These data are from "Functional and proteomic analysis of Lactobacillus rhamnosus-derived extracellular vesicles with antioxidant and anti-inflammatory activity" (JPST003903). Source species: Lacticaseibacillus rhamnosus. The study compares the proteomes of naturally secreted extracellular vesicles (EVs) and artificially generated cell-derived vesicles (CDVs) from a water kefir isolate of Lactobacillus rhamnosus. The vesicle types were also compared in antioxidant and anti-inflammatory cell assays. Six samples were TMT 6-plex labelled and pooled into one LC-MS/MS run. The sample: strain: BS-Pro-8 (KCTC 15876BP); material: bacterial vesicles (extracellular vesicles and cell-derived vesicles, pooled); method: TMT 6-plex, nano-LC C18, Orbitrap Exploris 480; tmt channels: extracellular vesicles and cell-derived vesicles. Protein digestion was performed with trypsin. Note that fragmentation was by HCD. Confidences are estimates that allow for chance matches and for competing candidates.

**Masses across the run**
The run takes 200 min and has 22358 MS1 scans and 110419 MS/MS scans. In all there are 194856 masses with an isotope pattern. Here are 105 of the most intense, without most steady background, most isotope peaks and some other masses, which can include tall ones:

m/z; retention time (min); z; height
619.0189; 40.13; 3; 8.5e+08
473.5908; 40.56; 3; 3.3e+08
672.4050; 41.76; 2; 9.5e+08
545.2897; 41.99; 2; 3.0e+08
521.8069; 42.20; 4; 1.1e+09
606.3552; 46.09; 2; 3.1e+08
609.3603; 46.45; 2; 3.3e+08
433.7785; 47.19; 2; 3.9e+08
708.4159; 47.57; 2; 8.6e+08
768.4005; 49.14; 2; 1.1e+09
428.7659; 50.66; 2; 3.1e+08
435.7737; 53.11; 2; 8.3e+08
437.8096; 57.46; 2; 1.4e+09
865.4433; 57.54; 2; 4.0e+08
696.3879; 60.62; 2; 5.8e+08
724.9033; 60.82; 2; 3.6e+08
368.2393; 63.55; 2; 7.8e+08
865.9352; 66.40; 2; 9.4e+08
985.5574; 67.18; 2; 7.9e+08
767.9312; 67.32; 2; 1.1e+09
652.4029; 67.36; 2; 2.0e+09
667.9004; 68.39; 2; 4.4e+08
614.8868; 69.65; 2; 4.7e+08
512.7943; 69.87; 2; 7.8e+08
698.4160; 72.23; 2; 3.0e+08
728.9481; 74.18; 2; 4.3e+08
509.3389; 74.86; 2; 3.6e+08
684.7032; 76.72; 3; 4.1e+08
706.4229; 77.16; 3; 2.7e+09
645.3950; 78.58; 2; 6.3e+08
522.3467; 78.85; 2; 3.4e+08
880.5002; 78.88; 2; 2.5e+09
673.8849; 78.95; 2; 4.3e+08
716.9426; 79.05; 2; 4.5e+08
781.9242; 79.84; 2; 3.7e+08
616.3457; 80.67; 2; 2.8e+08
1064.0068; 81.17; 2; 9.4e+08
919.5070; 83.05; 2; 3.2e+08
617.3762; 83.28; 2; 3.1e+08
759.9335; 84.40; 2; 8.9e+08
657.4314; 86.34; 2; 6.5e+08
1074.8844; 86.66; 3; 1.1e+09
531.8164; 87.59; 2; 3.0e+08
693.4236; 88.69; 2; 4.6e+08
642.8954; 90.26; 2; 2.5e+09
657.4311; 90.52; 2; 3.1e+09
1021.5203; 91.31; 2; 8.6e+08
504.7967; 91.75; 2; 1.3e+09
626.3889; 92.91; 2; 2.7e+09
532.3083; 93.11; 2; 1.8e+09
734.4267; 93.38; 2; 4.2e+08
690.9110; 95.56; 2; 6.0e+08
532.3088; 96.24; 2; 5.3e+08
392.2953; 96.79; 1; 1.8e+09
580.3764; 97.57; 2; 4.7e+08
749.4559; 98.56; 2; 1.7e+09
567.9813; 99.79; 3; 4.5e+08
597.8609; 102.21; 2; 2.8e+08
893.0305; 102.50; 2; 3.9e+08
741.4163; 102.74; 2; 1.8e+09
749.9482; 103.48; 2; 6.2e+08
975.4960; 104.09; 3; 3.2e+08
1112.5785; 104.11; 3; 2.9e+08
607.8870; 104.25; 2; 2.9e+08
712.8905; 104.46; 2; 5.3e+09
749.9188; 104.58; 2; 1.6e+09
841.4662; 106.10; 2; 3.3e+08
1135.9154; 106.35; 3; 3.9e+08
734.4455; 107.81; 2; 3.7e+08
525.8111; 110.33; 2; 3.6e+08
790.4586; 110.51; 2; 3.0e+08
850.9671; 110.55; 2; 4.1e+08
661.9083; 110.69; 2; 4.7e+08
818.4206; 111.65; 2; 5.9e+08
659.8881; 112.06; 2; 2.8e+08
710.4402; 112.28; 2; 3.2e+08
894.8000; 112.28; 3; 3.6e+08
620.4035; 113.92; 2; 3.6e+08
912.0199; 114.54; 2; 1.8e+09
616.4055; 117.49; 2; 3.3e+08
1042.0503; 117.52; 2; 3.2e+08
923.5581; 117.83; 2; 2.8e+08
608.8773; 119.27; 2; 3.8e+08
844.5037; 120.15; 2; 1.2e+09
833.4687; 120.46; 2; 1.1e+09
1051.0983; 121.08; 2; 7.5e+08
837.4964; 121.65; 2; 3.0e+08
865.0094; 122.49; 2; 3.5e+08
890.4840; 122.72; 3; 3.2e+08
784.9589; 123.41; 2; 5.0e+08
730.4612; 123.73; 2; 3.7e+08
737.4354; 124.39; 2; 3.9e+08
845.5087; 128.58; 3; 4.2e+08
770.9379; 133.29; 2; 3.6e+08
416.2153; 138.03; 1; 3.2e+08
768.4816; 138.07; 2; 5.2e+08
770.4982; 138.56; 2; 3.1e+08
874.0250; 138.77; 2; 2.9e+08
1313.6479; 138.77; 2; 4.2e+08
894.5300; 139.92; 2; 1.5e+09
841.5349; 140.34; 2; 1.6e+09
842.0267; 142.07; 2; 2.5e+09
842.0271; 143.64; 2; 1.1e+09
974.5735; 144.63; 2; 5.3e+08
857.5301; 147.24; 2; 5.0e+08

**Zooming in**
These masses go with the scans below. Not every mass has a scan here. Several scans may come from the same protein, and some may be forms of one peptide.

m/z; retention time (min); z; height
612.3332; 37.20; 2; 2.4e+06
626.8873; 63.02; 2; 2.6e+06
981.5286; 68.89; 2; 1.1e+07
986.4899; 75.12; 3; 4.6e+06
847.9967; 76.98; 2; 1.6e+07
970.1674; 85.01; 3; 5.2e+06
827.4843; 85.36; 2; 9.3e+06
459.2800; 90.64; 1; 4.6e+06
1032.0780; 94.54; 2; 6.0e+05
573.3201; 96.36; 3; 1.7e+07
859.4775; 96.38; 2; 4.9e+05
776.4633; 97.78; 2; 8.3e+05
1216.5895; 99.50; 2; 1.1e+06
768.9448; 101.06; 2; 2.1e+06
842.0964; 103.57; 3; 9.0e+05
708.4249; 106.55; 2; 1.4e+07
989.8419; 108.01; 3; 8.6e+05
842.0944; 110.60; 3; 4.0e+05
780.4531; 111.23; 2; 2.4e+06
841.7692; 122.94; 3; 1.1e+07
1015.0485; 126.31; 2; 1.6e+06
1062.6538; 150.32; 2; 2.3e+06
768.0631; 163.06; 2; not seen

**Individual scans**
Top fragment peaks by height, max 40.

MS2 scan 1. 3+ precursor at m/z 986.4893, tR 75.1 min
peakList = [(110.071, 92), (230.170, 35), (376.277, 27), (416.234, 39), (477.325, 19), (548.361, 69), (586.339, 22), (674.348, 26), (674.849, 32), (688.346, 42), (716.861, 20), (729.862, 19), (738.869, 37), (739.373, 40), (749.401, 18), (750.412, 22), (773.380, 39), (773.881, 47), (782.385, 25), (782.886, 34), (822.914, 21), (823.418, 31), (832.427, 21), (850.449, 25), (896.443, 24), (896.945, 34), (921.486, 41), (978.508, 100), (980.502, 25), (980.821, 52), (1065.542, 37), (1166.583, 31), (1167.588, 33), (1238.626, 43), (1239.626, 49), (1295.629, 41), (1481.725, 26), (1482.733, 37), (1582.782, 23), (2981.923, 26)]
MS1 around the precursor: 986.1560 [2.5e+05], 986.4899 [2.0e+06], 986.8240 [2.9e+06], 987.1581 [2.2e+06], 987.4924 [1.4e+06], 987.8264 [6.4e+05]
Shortlist:
1. [TMT6plex]-ADGIYTAGPYHTSVETSGGNSDATK[TMT6plex] (near certain)
From: Lysozyme (H0N82_10055, A0A7Z9DRM1)
Annotated peaks: 110.071 imm H, 230.170 whole tag, 376.277 y1, 416.234 b2, 477.325 y2, 548.361 y3, 586.339 b4, 688.346 b11(2+), 729.862 b12-H2O(2+), 738.869 b12(2+), 739.373 b12(2+) M+1, 749.401 b5, 750.412 y5, 773.380 b13-H2O(2+), 773.881 b13-H2O(2+) M+1, 782.385 b13(2+), 782.886 y14-H2O(2+), 822.914 b14-H2O(2+), 823.418 b14-H2O(2+) M+1, 850.449 b6, 896.443 b15(2+), 896.945 b15(2+) M+1, 921.486 b7, 978.508 b8, 980.821 precursor-NH3(3+), 1065.542 y9, 1166.583 y10, 1167.588 y10 M+1, 1238.626 b10, 1239.626 b10 M+1, 1295.629 y11, 1481.725 y13, 1482.733 y13 M+1, 1582.782 y14

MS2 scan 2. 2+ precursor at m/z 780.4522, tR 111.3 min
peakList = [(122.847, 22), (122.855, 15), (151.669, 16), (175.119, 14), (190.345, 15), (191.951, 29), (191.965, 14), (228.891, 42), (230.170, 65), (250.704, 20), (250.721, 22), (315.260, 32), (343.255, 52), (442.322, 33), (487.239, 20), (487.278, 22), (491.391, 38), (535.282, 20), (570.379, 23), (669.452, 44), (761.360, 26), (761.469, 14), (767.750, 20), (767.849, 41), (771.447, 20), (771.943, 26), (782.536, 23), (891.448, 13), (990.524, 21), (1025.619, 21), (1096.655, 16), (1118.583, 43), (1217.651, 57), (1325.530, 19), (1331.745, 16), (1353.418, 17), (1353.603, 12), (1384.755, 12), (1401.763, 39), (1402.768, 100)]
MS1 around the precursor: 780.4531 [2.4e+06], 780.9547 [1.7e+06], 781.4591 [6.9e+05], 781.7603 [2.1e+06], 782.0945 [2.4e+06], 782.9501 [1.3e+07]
Shortlist:
1. [TMT6plex]-LVQVINEATTSR (near certain)
From: Lysozyme (H0N82_10055, A0A7Z9DRM1)
Annotated peaks: 175.119 y1, 230.170 whole tag, 315.260 a1, 343.255 b1, 442.322 b2, 535.282 y5, 570.379 b3, 669.452 b4, 771.447 precursor-H2O(2+), 771.943 precursor-NH3(2+), 782.536 b5, 891.448 y8, 990.524 y9, 1025.619 b7, 1096.655 b8, 1118.583 y10, 1217.651 y11

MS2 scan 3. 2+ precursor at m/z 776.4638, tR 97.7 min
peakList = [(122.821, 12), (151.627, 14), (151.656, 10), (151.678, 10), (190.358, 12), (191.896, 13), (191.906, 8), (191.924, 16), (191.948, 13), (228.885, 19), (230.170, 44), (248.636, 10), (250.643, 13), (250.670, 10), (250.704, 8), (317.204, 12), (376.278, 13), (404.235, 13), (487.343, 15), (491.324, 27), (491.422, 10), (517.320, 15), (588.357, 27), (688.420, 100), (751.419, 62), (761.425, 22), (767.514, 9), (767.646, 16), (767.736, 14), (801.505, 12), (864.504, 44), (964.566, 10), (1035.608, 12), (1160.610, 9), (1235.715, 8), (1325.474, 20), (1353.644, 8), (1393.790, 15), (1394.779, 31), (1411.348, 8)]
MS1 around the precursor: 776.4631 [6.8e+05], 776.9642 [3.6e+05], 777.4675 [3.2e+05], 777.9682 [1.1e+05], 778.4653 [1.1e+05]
Shortlist:
1. [TMT6plex]-SSLAYLPGASK[TMT6plex] (near certain)
From: Lysozyme (H0N82_10055, A0A7Z9DRM1)
Annotated peaks: 230.170 whole tag, 317.204 b1, 376.278 y1, 404.235 b2, 517.320 b3, 588.357 b4, 688.420 y5, 751.419 b5, 801.505 y6, 864.504 b6, 964.566 y7, 1035.608 y8, 1235.715 y10

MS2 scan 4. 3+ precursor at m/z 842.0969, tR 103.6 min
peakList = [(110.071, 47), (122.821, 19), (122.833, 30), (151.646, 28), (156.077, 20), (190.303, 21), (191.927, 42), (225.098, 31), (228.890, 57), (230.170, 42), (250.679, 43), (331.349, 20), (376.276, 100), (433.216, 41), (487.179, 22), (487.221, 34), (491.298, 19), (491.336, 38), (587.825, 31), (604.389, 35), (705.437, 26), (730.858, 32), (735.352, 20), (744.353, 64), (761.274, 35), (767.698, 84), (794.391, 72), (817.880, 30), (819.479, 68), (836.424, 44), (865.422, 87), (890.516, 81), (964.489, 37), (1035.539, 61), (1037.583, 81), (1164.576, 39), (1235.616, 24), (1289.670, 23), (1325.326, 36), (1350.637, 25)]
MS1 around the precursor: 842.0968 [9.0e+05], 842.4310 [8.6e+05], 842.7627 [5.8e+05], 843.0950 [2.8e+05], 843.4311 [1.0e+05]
Shortlist:
1. [TMT6plex]-FGSSADAVAEAN[Deamidated]HFANTLDK[TMT6plex] (near certain)
From: Lysozyme (H0N82_10055, A0A7Z9DRM1)
Annotated peaks: 110.071 imm H, 230.170 whole tag, 376.276 y1, 491.298 y2, 587.825 y8(2+), 604.389 y3, 705.437 y4, 735.352 b13-H2O(2+), 744.353 b13(2+), 794.391 b6, 817.880 b14(2+), 819.479 y5, 836.424 precursor-NH3(3+), 865.422 b7, 890.516 y6, 964.489 b8, 1035.539 b9, 1037.583 y7, 1164.576 b10, 1235.616 b11, 1289.670 y9, 1350.637 b12

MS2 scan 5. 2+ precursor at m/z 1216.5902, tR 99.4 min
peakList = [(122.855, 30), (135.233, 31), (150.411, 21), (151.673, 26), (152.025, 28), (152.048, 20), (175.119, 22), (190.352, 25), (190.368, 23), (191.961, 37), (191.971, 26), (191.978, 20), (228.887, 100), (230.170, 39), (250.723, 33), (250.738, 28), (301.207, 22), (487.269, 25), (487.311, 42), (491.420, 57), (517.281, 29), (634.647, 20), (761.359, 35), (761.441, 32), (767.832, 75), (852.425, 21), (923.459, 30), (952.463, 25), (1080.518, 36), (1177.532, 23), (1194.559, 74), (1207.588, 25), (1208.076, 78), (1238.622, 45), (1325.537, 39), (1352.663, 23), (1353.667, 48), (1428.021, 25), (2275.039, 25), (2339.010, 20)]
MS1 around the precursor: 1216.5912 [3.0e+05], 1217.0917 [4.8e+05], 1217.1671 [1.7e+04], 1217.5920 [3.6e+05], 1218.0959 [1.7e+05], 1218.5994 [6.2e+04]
Shortlist:
1. [TMT6plex]-ASEGTNYQNPFAASEVQYAR (very likely)
From: Lysozyme (H0N82_10055, A0A7Z9DRM1)
Annotated peaks: 175.119 y1, 230.170 whole tag, 301.207 b1, 517.281 b3, 852.425 y7, 923.459 y8, 952.463 b7, 1080.518 b8, 1177.532 b9-NH3, 1194.559 b9, 1207.588 precursor-H2O(2+), 1208.076 precursor-NH3(2+), 1238.622 y11, 1352.663 y12

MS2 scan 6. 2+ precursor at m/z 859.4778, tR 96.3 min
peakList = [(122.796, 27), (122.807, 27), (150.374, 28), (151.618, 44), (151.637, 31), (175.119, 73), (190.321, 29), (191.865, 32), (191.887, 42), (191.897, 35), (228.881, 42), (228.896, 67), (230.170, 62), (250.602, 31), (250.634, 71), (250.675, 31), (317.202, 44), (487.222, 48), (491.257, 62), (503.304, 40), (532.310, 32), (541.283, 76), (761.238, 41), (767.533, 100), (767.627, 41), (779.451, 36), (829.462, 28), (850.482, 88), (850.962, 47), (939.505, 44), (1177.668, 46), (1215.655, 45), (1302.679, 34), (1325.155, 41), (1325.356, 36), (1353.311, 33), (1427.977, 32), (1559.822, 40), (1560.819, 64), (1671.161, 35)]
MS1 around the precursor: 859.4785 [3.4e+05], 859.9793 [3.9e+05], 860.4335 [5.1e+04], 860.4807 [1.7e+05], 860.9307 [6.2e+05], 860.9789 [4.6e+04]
Shortlist:
1. [TMT6plex]-SVSYLAIVDQTHR (near certain)
From: Lysozyme (H0N82_10055, A0A7Z9DRM1)
Annotated peaks: 175.119 y1, 230.170 whole tag, 317.202 b1, 503.304 b3, 541.283 y4, 779.451 b5, 850.482 b6, 850.962 precursor-NH3(2+), 939.505 y8, 1177.668 b9, 1215.655 y10, 1302.679 y11

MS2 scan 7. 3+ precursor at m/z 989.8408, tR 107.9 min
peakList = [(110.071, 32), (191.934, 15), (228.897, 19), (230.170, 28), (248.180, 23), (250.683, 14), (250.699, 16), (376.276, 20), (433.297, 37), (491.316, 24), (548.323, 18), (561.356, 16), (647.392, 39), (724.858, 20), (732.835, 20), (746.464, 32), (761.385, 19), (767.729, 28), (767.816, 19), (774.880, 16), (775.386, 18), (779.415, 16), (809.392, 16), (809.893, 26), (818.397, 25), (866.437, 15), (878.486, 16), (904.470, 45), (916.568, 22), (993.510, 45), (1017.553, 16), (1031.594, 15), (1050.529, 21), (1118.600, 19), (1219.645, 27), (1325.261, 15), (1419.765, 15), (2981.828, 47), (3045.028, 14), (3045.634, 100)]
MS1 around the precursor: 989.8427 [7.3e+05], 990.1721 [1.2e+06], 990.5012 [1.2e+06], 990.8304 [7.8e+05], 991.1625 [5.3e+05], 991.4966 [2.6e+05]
Shortlist:
1. [TMT6plex]-TDGLYVDGPYHTSITTLGGNDNAK[TMT6plex] (near certain)
From: Lysozyme (H0N82_10055, A0A7Z9DRM1)
Annotated peaks: 110.071 imm H, 230.170 whole tag, 376.276 y1, 561.356 y3, 774.880 b12(2+), 775.386 b12(2+) M+1, 779.415 b5, 809.392 b13-H2O(2+), 809.893 b13-H2O(2+) M+1, 818.397 b13(2+), 878.486 b6, 904.470 y7, 993.510 b7, 1017.553 y8, 1050.529 b8, 1118.600 y9, 1219.645 y10, 1419.765 y12

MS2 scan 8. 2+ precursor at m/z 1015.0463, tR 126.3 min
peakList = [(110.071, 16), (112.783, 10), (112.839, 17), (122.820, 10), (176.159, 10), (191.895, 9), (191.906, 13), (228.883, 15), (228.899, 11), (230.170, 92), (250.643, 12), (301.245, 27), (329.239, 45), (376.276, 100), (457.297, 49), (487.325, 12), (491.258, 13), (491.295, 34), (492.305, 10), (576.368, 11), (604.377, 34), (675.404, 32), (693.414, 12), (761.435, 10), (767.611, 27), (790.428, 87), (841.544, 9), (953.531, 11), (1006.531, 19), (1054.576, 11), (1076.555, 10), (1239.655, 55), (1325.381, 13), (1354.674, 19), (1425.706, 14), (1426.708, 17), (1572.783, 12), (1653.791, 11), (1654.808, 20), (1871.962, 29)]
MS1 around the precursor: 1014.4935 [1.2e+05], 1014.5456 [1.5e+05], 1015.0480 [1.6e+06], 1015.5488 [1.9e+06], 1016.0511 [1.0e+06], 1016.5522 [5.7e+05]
Shortlist:
1. [TMT6plex]-VQFAN[Deamidated]GQTYWIDK[TMT6plex] (near certain)
From: Lysozyme (H0N82_10055, A0A7Z9DRM1)
Annotated peaks: 230.170 whole tag, 301.245 a1, 329.239 b1, 376.276 y1, 457.297 b2, 491.295 y2, 576.368 a3, 675.404 b4, 790.428 b5, 953.531 y5, 1006.531 precursor-NH3(2+), 1054.576 y6, 1076.555 b8, 1239.655 y8, 1354.674 y9, 1425.706 b10, 1426.708 b10 M+1, 1572.783 y11, 1653.791 b12, 1654.808 b12 M+1

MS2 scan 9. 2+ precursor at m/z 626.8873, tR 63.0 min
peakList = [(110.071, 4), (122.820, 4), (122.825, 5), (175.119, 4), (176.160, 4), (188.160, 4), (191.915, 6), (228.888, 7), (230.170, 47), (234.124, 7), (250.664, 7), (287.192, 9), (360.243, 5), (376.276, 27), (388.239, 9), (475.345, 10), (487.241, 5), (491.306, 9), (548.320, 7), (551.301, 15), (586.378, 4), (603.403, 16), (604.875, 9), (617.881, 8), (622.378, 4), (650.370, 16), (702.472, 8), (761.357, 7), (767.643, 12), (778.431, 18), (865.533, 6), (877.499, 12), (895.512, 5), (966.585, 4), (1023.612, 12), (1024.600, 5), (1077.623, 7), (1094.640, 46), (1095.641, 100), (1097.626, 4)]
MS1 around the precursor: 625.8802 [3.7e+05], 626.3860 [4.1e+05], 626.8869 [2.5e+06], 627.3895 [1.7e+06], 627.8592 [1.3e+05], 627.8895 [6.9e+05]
Shortlist:
1. [TMT6plex]-GTYVQVK[TMT6plex] (near certain)
From: Lysozyme (H0N82_10055, A0A7Z9DRM1)
Annotated peaks: 230.170 whole tag, 287.192 b1, 360.243 a2, 376.276 y1, 388.239 b2, 475.345 y2, 551.301 b3, 586.378 y3-NH3, 603.403 y3, 617.881 precursor-H2O(2+), 622.378 a4, 650.370 b4, 702.472 y4, 778.431 b5, 865.533 y5, 877.499 b6, 966.585 y6

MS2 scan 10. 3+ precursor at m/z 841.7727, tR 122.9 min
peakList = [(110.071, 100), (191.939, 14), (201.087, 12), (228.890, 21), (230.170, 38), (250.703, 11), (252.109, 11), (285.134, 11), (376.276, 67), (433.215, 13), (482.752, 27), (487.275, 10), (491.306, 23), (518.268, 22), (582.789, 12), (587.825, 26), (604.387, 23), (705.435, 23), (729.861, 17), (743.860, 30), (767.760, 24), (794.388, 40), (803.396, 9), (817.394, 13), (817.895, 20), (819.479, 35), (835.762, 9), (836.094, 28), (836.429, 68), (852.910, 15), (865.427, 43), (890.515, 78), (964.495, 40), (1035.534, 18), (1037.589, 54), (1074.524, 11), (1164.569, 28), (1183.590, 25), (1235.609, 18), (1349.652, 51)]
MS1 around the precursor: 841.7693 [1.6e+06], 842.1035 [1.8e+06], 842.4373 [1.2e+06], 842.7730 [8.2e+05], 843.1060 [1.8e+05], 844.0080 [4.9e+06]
Compared with scan 4, this peptide measures about 0.97 Da lighter. Shared peaks include that scan's y1, y2, y3, y4, y5, y6, y7 and y8(2+). Moved by the same mass, divided by the ion's charge: scan 4's b12 to 1349.652, b13(2+) to 743.860, b14(2+) to 817.394.
Shortlist:
1. [TMT6plex]-FGSSADAVAEANHFANTLDK[TMT6plex] (near certain)
From: Lysozyme (H0N82_10055, A0A7Z9DRM1)
Annotated peaks: 110.071 imm H, 201.087 internal-AE, 230.170 whole tag, 252.109 internal-NH, 285.134 internal-HF, 376.276 y1, 491.306 y2, 587.825 y8(2+), 604.387 y3, 705.435 y4, 743.860 b13(2+), 794.388 b6, 817.394 b14(2+), 817.895 b14(2+) M+1, 819.479 y5, 835.762 precursor-H2O(3+), 836.094 precursor-NH3(3+), 836.429 precursor-NH3(3+) M+1, 852.910 b15(2+), 865.427 b7, 890.515 y6, 964.495 b8, 1035.534 b9, 1037.589 y7, 1074.524 b19(2+), 1164.569 b10, 1235.609 b11, 1349.652 b12

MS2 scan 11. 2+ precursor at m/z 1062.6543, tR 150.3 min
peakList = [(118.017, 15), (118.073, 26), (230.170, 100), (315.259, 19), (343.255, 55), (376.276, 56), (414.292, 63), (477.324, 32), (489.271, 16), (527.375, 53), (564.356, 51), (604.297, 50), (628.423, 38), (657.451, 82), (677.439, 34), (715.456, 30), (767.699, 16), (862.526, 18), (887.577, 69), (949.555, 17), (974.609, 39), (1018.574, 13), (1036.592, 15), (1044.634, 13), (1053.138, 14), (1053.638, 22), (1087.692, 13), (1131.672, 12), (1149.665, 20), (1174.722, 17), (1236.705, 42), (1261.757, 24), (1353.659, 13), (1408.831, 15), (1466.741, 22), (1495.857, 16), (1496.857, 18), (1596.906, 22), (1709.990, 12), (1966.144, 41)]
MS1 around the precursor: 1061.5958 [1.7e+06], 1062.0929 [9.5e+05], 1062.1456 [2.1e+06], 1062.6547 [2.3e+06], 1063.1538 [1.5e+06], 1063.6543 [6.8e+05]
Shortlist:
1. [TMT6plex]-LALTSFSSLSPILSTK[TMT6plex] with an M+1 precursor (very likely)
From: Lysozyme (H0N82_10055, A0A7Z9DRM1)
Annotated peaks: 230.170 whole tag, 315.259 a1, 343.255 b1, 376.276 y1, 414.292 b2, 477.324 y2, 527.375 b3, 564.356 y3, 628.423 b4, 677.439 y4, 715.456 b5, 862.526 b6, 887.577 y6, 949.555 b7, 974.609 y7, 1018.574 b8-H2O, 1036.592 b8, 1053.138 precursor-H2O(2+), 1053.638 precursor-H2O(2+) M+1, 1087.692 y8, 1149.665 b9, 1174.722 y9, 1236.705 b10, 1261.757 y10, 1408.831 y11, 1495.857 y12, 1496.857 y12 M+1, 1596.906 y13, 1709.990 y14

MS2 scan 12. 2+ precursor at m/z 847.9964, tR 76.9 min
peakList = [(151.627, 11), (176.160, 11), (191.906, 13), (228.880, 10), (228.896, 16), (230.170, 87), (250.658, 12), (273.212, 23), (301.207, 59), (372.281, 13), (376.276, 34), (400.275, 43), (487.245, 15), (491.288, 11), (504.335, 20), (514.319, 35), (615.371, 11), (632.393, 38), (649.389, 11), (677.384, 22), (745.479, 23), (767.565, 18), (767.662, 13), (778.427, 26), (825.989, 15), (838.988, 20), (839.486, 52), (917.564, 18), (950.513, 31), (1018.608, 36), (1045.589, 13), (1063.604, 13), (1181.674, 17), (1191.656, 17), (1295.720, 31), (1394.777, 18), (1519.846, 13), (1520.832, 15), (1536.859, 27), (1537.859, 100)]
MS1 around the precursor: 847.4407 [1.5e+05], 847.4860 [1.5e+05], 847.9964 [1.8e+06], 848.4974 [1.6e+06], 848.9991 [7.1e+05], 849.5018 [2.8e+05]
Shortlist:
1. [TMT6plex]-AVNYTATIQQK[TMT6plex] (near certain)
From: Lysozyme (H0N82_10055, A0A7Z9DRM1)
Annotated peaks: 230.170 whole tag, 273.212 a1, 301.207 b1, 372.281 a2, 376.276 y1, 400.275 b2, 504.335 y2, 514.319 b3, 615.371 y3-NH3, 632.393 y3, 649.389 a4, 677.384 b4, 745.479 y4, 778.427 b5, 838.988 precursor-H2O(2+), 839.486 precursor-NH3(2+), 917.564 y6, 950.513 b7, 1018.608 y7, 1045.589 b8-H2O, 1063.604 b8, 1181.674 y8, 1191.656 b9, 1295.720 y9, 1394.777 y10

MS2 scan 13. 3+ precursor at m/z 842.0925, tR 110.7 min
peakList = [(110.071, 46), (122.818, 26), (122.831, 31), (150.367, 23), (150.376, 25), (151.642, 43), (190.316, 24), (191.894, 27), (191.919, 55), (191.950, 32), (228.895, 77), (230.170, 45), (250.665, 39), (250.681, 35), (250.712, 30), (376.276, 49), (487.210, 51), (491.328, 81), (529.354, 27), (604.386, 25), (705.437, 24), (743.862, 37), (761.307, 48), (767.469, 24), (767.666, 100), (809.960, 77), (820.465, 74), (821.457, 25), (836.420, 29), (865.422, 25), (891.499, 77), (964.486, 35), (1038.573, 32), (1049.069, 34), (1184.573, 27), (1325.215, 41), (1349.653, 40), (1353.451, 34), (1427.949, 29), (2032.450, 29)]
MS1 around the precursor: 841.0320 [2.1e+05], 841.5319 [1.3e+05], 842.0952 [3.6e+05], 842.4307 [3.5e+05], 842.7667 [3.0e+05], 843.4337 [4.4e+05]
The same precursor as scan 4, but 7 min later. A modification may sit on another residue here, which would move the fragments between the two sites. The peaks in common include scan 4's b7, b8, y1, y3 and y4.
Shortlist:
1. [TMT6plex]-FGSSADAVAEANHFAN[Deamidated]TLDK[TMT6plex] (very likely)
From: Lysozyme (H0N82_10055, A0A7Z9DRM1)
Annotated peaks: 110.071 imm H, 230.170 whole tag, 376.276 y1, 604.386 y3, 705.437 y4, 743.862 b13(2+), 820.465 y5, 836.420 precursor-NH3(3+), 865.422 b7, 891.499 y6, 964.486 b8, 1038.573 y7, 1349.653 b12

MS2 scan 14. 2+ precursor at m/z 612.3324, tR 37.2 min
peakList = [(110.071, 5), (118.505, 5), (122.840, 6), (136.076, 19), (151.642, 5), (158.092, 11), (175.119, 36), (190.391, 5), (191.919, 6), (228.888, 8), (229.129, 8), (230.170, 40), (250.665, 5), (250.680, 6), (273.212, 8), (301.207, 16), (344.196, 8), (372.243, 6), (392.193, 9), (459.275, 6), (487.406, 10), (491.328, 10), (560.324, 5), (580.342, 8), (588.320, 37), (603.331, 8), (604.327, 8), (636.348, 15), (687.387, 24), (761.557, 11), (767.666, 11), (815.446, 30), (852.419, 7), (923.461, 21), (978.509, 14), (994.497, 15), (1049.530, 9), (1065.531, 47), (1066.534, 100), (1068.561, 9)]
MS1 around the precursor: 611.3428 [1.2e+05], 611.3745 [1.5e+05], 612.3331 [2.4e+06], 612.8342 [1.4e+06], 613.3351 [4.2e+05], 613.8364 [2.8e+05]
Relative to scan 5, the neutral mass is about 1208.52 Da lighter. Recurring here: that scan's b1, y1, y7 and y8.
Shortlist:
1. [TMT6plex]-AASEVQYAR (near certain)
From: Lysozyme (H0N82_10055, A0A7Z9DRM1)
Annotated peaks: 136.076 imm Y, 158.092 y1-NH3, 175.119 y1, 229.129 y2-NH3, 230.170 whole tag, 273.212 a1, 301.207 b1, 372.243 b2, 392.193 y3-NH3, 459.275 b3, 560.324 a4, 588.320 b4, 603.331 precursor-H2O(2+), 636.348 y5, 687.387 b5, 815.446 b6, 852.419 y7, 923.461 y8, 978.509 b7

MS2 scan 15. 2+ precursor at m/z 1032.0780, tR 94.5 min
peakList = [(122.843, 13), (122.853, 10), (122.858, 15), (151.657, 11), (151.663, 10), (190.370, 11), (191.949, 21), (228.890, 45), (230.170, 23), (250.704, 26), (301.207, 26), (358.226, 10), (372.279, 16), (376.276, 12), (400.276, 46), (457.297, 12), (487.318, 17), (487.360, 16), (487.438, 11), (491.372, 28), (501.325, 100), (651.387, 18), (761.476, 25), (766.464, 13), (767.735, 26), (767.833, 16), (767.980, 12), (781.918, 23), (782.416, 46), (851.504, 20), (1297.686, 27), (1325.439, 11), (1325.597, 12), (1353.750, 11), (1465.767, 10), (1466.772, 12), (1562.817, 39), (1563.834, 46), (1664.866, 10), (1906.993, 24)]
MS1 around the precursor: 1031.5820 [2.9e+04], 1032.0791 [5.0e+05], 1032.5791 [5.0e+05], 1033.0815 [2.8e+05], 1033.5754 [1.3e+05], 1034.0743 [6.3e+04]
Shortlist:
1. [TMT6plex]-AVTPPAPAYDSISSTK[TMT6plex] (near certain)
From: Lysozyme (H0N82_10055, A0A7Z9DRM1)
Annotated peaks: 230.170 whole tag, 301.207 b1, 372.279 a2, 376.276 y1, 400.276 b2, 501.325 b3, 651.387 y4, 766.464 b6, 781.918 y13(2+), 851.504 y6, 1297.686 y10, 1465.767 y12, 1466.772 y12 M+1, 1562.817 y13

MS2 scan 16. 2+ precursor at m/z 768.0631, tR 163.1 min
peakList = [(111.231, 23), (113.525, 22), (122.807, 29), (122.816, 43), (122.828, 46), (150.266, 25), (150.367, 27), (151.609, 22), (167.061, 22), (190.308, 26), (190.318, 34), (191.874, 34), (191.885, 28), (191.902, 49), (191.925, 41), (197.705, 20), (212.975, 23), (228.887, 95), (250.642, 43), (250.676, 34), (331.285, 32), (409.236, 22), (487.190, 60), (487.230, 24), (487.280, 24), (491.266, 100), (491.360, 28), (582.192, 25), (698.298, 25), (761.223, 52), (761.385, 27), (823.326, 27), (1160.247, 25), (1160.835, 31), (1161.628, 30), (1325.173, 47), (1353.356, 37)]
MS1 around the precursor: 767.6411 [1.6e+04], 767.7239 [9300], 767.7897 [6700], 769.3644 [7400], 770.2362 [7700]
Shortlist: unknown

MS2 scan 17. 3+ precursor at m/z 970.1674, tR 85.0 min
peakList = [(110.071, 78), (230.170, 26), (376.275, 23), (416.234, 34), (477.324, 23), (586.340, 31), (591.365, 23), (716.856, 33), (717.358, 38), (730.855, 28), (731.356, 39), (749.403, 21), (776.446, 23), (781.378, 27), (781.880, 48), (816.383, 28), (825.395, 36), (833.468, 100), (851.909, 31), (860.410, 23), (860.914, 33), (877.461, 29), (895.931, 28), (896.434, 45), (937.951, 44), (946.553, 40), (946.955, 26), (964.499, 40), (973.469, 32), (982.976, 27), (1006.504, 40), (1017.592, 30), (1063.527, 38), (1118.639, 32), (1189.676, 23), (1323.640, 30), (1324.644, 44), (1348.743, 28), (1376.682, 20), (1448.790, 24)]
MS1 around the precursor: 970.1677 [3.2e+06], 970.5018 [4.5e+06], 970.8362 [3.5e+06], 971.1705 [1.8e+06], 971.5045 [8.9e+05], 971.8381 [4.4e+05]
Shortlist:
1. [TMT6plex]-ADGLYQEGPYHTSAATAIGNANTK[TMT6plex] (near certain)
From: Lysozyme (H0N82_10055, A0A7Z9DRM1)
Annotated peaks: 110.071 imm H, 230.170 whole tag, 376.275 y1, 416.234 b2, 477.324 y2, 586.340 b4, 591.365 y3, 730.855 b11(2+), 731.356 b11(2+) M+1, 749.403 b5, 776.446 y5, 781.378 b12(2+), 781.880 b12(2+) M+1, 816.383 b13-NH3(2+), 833.468 y6, 860.410 b14(2+), 860.914 b14(2+) M+1, 877.461 b6, 895.931 b15(2+), 896.434 b15(2+) M+1, 946.553 y7, 964.499 precursor-NH3(3+), 973.469 b17-NH3(2+), 1006.504 b7, 1017.592 y8, 1063.527 b8, 1118.639 y9, 1189.676 y10, 1323.640 b10, 1324.644 b10 M+1, 1448.790 y13

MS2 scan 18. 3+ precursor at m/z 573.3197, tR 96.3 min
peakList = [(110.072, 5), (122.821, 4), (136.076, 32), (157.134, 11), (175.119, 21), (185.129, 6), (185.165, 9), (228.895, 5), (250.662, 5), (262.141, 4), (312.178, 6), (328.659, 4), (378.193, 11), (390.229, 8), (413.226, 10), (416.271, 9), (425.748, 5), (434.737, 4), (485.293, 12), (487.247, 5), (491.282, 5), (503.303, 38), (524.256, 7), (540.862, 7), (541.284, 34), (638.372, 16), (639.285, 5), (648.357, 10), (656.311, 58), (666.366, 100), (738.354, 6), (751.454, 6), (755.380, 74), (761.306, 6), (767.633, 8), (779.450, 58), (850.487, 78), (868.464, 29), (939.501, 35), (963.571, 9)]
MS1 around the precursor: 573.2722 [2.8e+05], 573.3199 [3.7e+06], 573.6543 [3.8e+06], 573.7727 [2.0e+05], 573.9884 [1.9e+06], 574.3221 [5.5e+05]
Same neutral mass as scan 6, at another charge and at about the same time. The peaks in common include that scan's b3, b5, b6, y1, y4 and y8.
Shortlist:
1. [TMT6plex]-SVSYLAIVDQTHR (near certain)
From: Lysozyme (H0N82_10055, A0A7Z9DRM1)
Annotated peaks: 110.072 imm H, 136.076 imm Y, 157.134 internal-LA-CO, 175.119 y1, 185.129 internal-LA, 262.141 y4-H2O(2+), 312.178 y2, 328.659 y5(2+), 378.193 y6(2+), 413.226 y3, 416.271 b2, 434.737 y7(2+), 485.293 b3-H2O, 503.303 b3, 524.256 y4-NH3, 541.284 y4, 638.372 a4, 639.285 y5-NH3, 648.357 b4-H2O, 656.311 y5, 666.366 b4, 738.354 y6-NH3, 751.454 a5, 755.380 y6, 779.450 b5, 850.487 b6, 868.464 y7, 939.501 y8, 963.571 b7

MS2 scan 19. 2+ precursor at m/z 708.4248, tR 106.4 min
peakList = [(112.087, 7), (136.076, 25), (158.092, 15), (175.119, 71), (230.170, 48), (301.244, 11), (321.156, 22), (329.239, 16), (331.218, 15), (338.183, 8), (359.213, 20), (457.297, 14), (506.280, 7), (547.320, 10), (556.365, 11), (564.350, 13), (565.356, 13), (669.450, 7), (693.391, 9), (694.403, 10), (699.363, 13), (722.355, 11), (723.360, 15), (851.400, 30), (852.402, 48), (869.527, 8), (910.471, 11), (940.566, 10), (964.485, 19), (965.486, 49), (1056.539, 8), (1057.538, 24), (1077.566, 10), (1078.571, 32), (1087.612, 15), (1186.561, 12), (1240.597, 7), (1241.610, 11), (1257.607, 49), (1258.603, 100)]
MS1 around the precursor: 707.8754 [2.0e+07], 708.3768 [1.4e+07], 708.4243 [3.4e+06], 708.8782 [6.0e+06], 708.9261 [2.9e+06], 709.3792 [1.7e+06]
Shortlist:
1. [TMT6plex]-VQVIAEAVTTR (near certain)
From: Lysozyme (H0N82_10055, A0A7Z9DRM1)
Annotated peaks: 112.087 imm R-NH3, 158.092 y1-NH3, 175.119 y1, 230.170 whole tag, 301.244 a1, 329.239 b1, 457.297 b2, 547.320 y5, 556.365 b3, 669.450 b4, 869.527 b6, 940.566 b7, 1087.612 y10
Probably mixed in: [TMT6plex]-EFSEELLYR, 2+, precursor 707.88. Ions: 338.183 y2, 506.280 b2, 564.350 y4, 693.391 y5, 722.355 b4, 851.400 b5, 964.485 b6, 1056.539 y8, 1077.566 b7

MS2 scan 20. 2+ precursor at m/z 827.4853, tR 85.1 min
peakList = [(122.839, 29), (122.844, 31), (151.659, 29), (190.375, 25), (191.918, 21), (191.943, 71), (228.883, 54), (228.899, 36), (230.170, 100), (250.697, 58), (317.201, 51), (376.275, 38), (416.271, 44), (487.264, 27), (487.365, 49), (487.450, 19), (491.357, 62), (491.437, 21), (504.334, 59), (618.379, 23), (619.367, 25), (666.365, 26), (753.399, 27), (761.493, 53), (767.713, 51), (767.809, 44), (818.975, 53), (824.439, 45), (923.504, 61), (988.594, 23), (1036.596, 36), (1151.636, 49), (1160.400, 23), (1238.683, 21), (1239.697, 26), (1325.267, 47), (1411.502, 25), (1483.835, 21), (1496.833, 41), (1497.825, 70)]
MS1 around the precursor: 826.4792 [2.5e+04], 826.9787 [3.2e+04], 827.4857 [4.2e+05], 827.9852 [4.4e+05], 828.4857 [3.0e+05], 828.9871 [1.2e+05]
Shortlist:
1. [TMT6plex]-SVSYSAVINQK[TMT6plex] (near certain)
From: Lysozyme (H0N82_10055, A0A7Z9DRM1)
Annotated peaks: 230.170 whole tag, 317.201 b1, 376.275 y1, 416.271 b2, 504.334 y2, 618.379 y3, 666.365 b4, 753.399 b5, 818.975 precursor-NH3(2+), 824.439 b6, 923.504 b7, 988.594 y7, 1036.596 b8, 1238.683 y9, 1239.697 y9 M+1

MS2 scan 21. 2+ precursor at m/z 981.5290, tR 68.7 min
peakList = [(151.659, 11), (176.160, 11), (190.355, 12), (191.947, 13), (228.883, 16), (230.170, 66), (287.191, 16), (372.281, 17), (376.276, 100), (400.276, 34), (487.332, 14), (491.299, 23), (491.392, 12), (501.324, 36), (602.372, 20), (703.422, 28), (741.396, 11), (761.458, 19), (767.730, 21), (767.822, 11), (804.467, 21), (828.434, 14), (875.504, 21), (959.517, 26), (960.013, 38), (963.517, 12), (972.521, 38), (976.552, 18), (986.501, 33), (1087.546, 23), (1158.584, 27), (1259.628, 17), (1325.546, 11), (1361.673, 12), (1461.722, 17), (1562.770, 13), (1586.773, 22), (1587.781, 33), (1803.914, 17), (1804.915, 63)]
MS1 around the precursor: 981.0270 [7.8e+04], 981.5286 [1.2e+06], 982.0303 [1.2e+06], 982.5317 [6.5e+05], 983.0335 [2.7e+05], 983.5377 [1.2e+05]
Shortlist:
1. [TMT6plex]-GLTTTTATGTSSYDK[TMT6plex] (near certain)
From: Lysozyme (H0N82_10055, A0A7Z9DRM1)
Annotated peaks: 230.170 whole tag, 287.191 b1, 372.281 a2, 376.276 y1, 400.276 b2, 491.299 y2, 501.324 b3, 602.372 b4, 703.422 b5, 741.396 y4, 804.467 b6, 828.434 y5, 875.504 b7, 972.521 precursor-H2O(2+), 976.552 b8, 986.501 y7, 1087.546 y8, 1158.584 y9, 1259.628 y10, 1461.722 y12, 1562.770 y13, 1586.773 b14, 1587.781 b14 M+1

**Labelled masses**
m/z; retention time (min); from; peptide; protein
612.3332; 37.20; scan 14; [TMT6plex]-AASEVQYAR; Lysozyme (A0A7Z9DRM1)
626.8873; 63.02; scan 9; [TMT6plex]-GTYVQVK[TMT6plex]; Lysozyme (A0A7Z9DRM1)
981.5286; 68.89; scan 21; [TMT6plex]-GLTTTTATGTSSYDK[TMT6plex]; Lysozyme (A0A7Z9DRM1)
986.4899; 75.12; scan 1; [TMT6plex]-ADGIYTAGPYHTSVETSGGNSDATK[TMT6plex]; Lysozyme (A0A7Z9DRM1)
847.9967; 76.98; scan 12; [TMT6plex]-AVNYTATIQQK[TMT6plex]; Lysozyme (A0A7Z9DRM1)
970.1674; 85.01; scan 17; [TMT6plex]-ADGLYQEGPYHTSAATAIGNANTK[TMT6plex]; Lysozyme (A0A7Z9DRM1)
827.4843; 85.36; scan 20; [TMT6plex]-SVSYSAVINQK[TMT6plex]; Lysozyme (A0A7Z9DRM1)
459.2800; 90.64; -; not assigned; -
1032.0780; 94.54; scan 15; [TMT6plex]-AVTPPAPAYDSISSTK[TMT6plex]; Lysozyme (A0A7Z9DRM1)
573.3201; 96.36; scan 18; [TMT6plex]-SVSYLAIVDQTHR; Lysozyme (A0A7Z9DRM1)
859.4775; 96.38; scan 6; [TMT6plex]-SVSYLAIVDQTHR; Lysozyme (A0A7Z9DRM1)
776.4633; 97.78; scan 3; [TMT6plex]-SSLAYLPGASK[TMT6plex]; Lysozyme (A0A7Z9DRM1)
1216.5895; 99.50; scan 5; [TMT6plex]-ASEGTNYQNPFAASEVQYAR; Lysozyme (A0A7Z9DRM1)
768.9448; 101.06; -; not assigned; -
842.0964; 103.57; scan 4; [TMT6plex]-FGSSADAVAEAN[Deamidated]HFANTLDK[TMT6plex]; Lysozyme (A0A7Z9DRM1)
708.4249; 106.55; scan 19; [TMT6plex]-VQVIAEAVTTR; Lysozyme (A0A7Z9DRM1)
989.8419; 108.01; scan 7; [TMT6plex]-TDGLYVDGPYHTSITTLGGNDNAK[TMT6plex]; Lysozyme (A0A7Z9DRM1)
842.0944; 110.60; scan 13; [TMT6plex]-FGSSADAVAEANHFAN[Deamidated]TLDK[TMT6plex]; Lysozyme (A0A7Z9DRM1)
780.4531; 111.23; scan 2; [TMT6plex]-LVQVINEATTSR; Lysozyme (A0A7Z9DRM1)
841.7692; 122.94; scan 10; [TMT6plex]-FGSSADAVAEANHFANTLDK[TMT6plex]; Lysozyme (A0A7Z9DRM1)
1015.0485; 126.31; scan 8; [TMT6plex]-VQFAN[Deamidated]GQTYWIDK[TMT6plex]; Lysozyme (A0A7Z9DRM1)
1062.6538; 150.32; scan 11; [TMT6plex]-LALTSFSSLSPILSTK[TMT6plex] with an M+1 precursor; Lysozyme (A0A7Z9DRM1)
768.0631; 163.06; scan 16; not assigned; -

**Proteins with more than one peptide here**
- Scans 1, 2, 3, 4, 5, 6, 7, 8, 9, 10, 11, 12, 13, 14, 15, 17, 18, 19, 20 and 21: 17 peptides of Lysozyme (H0N82_10055, A0A7Z9DRM1). These scans cover residues 155-174, 188-207, 296-306, 323-338, 394-400, 427-437, 440-464, 470-480, 503-517, 523-559, 565-576, 598-624, 627-650 and 673-685 of its 691 residues.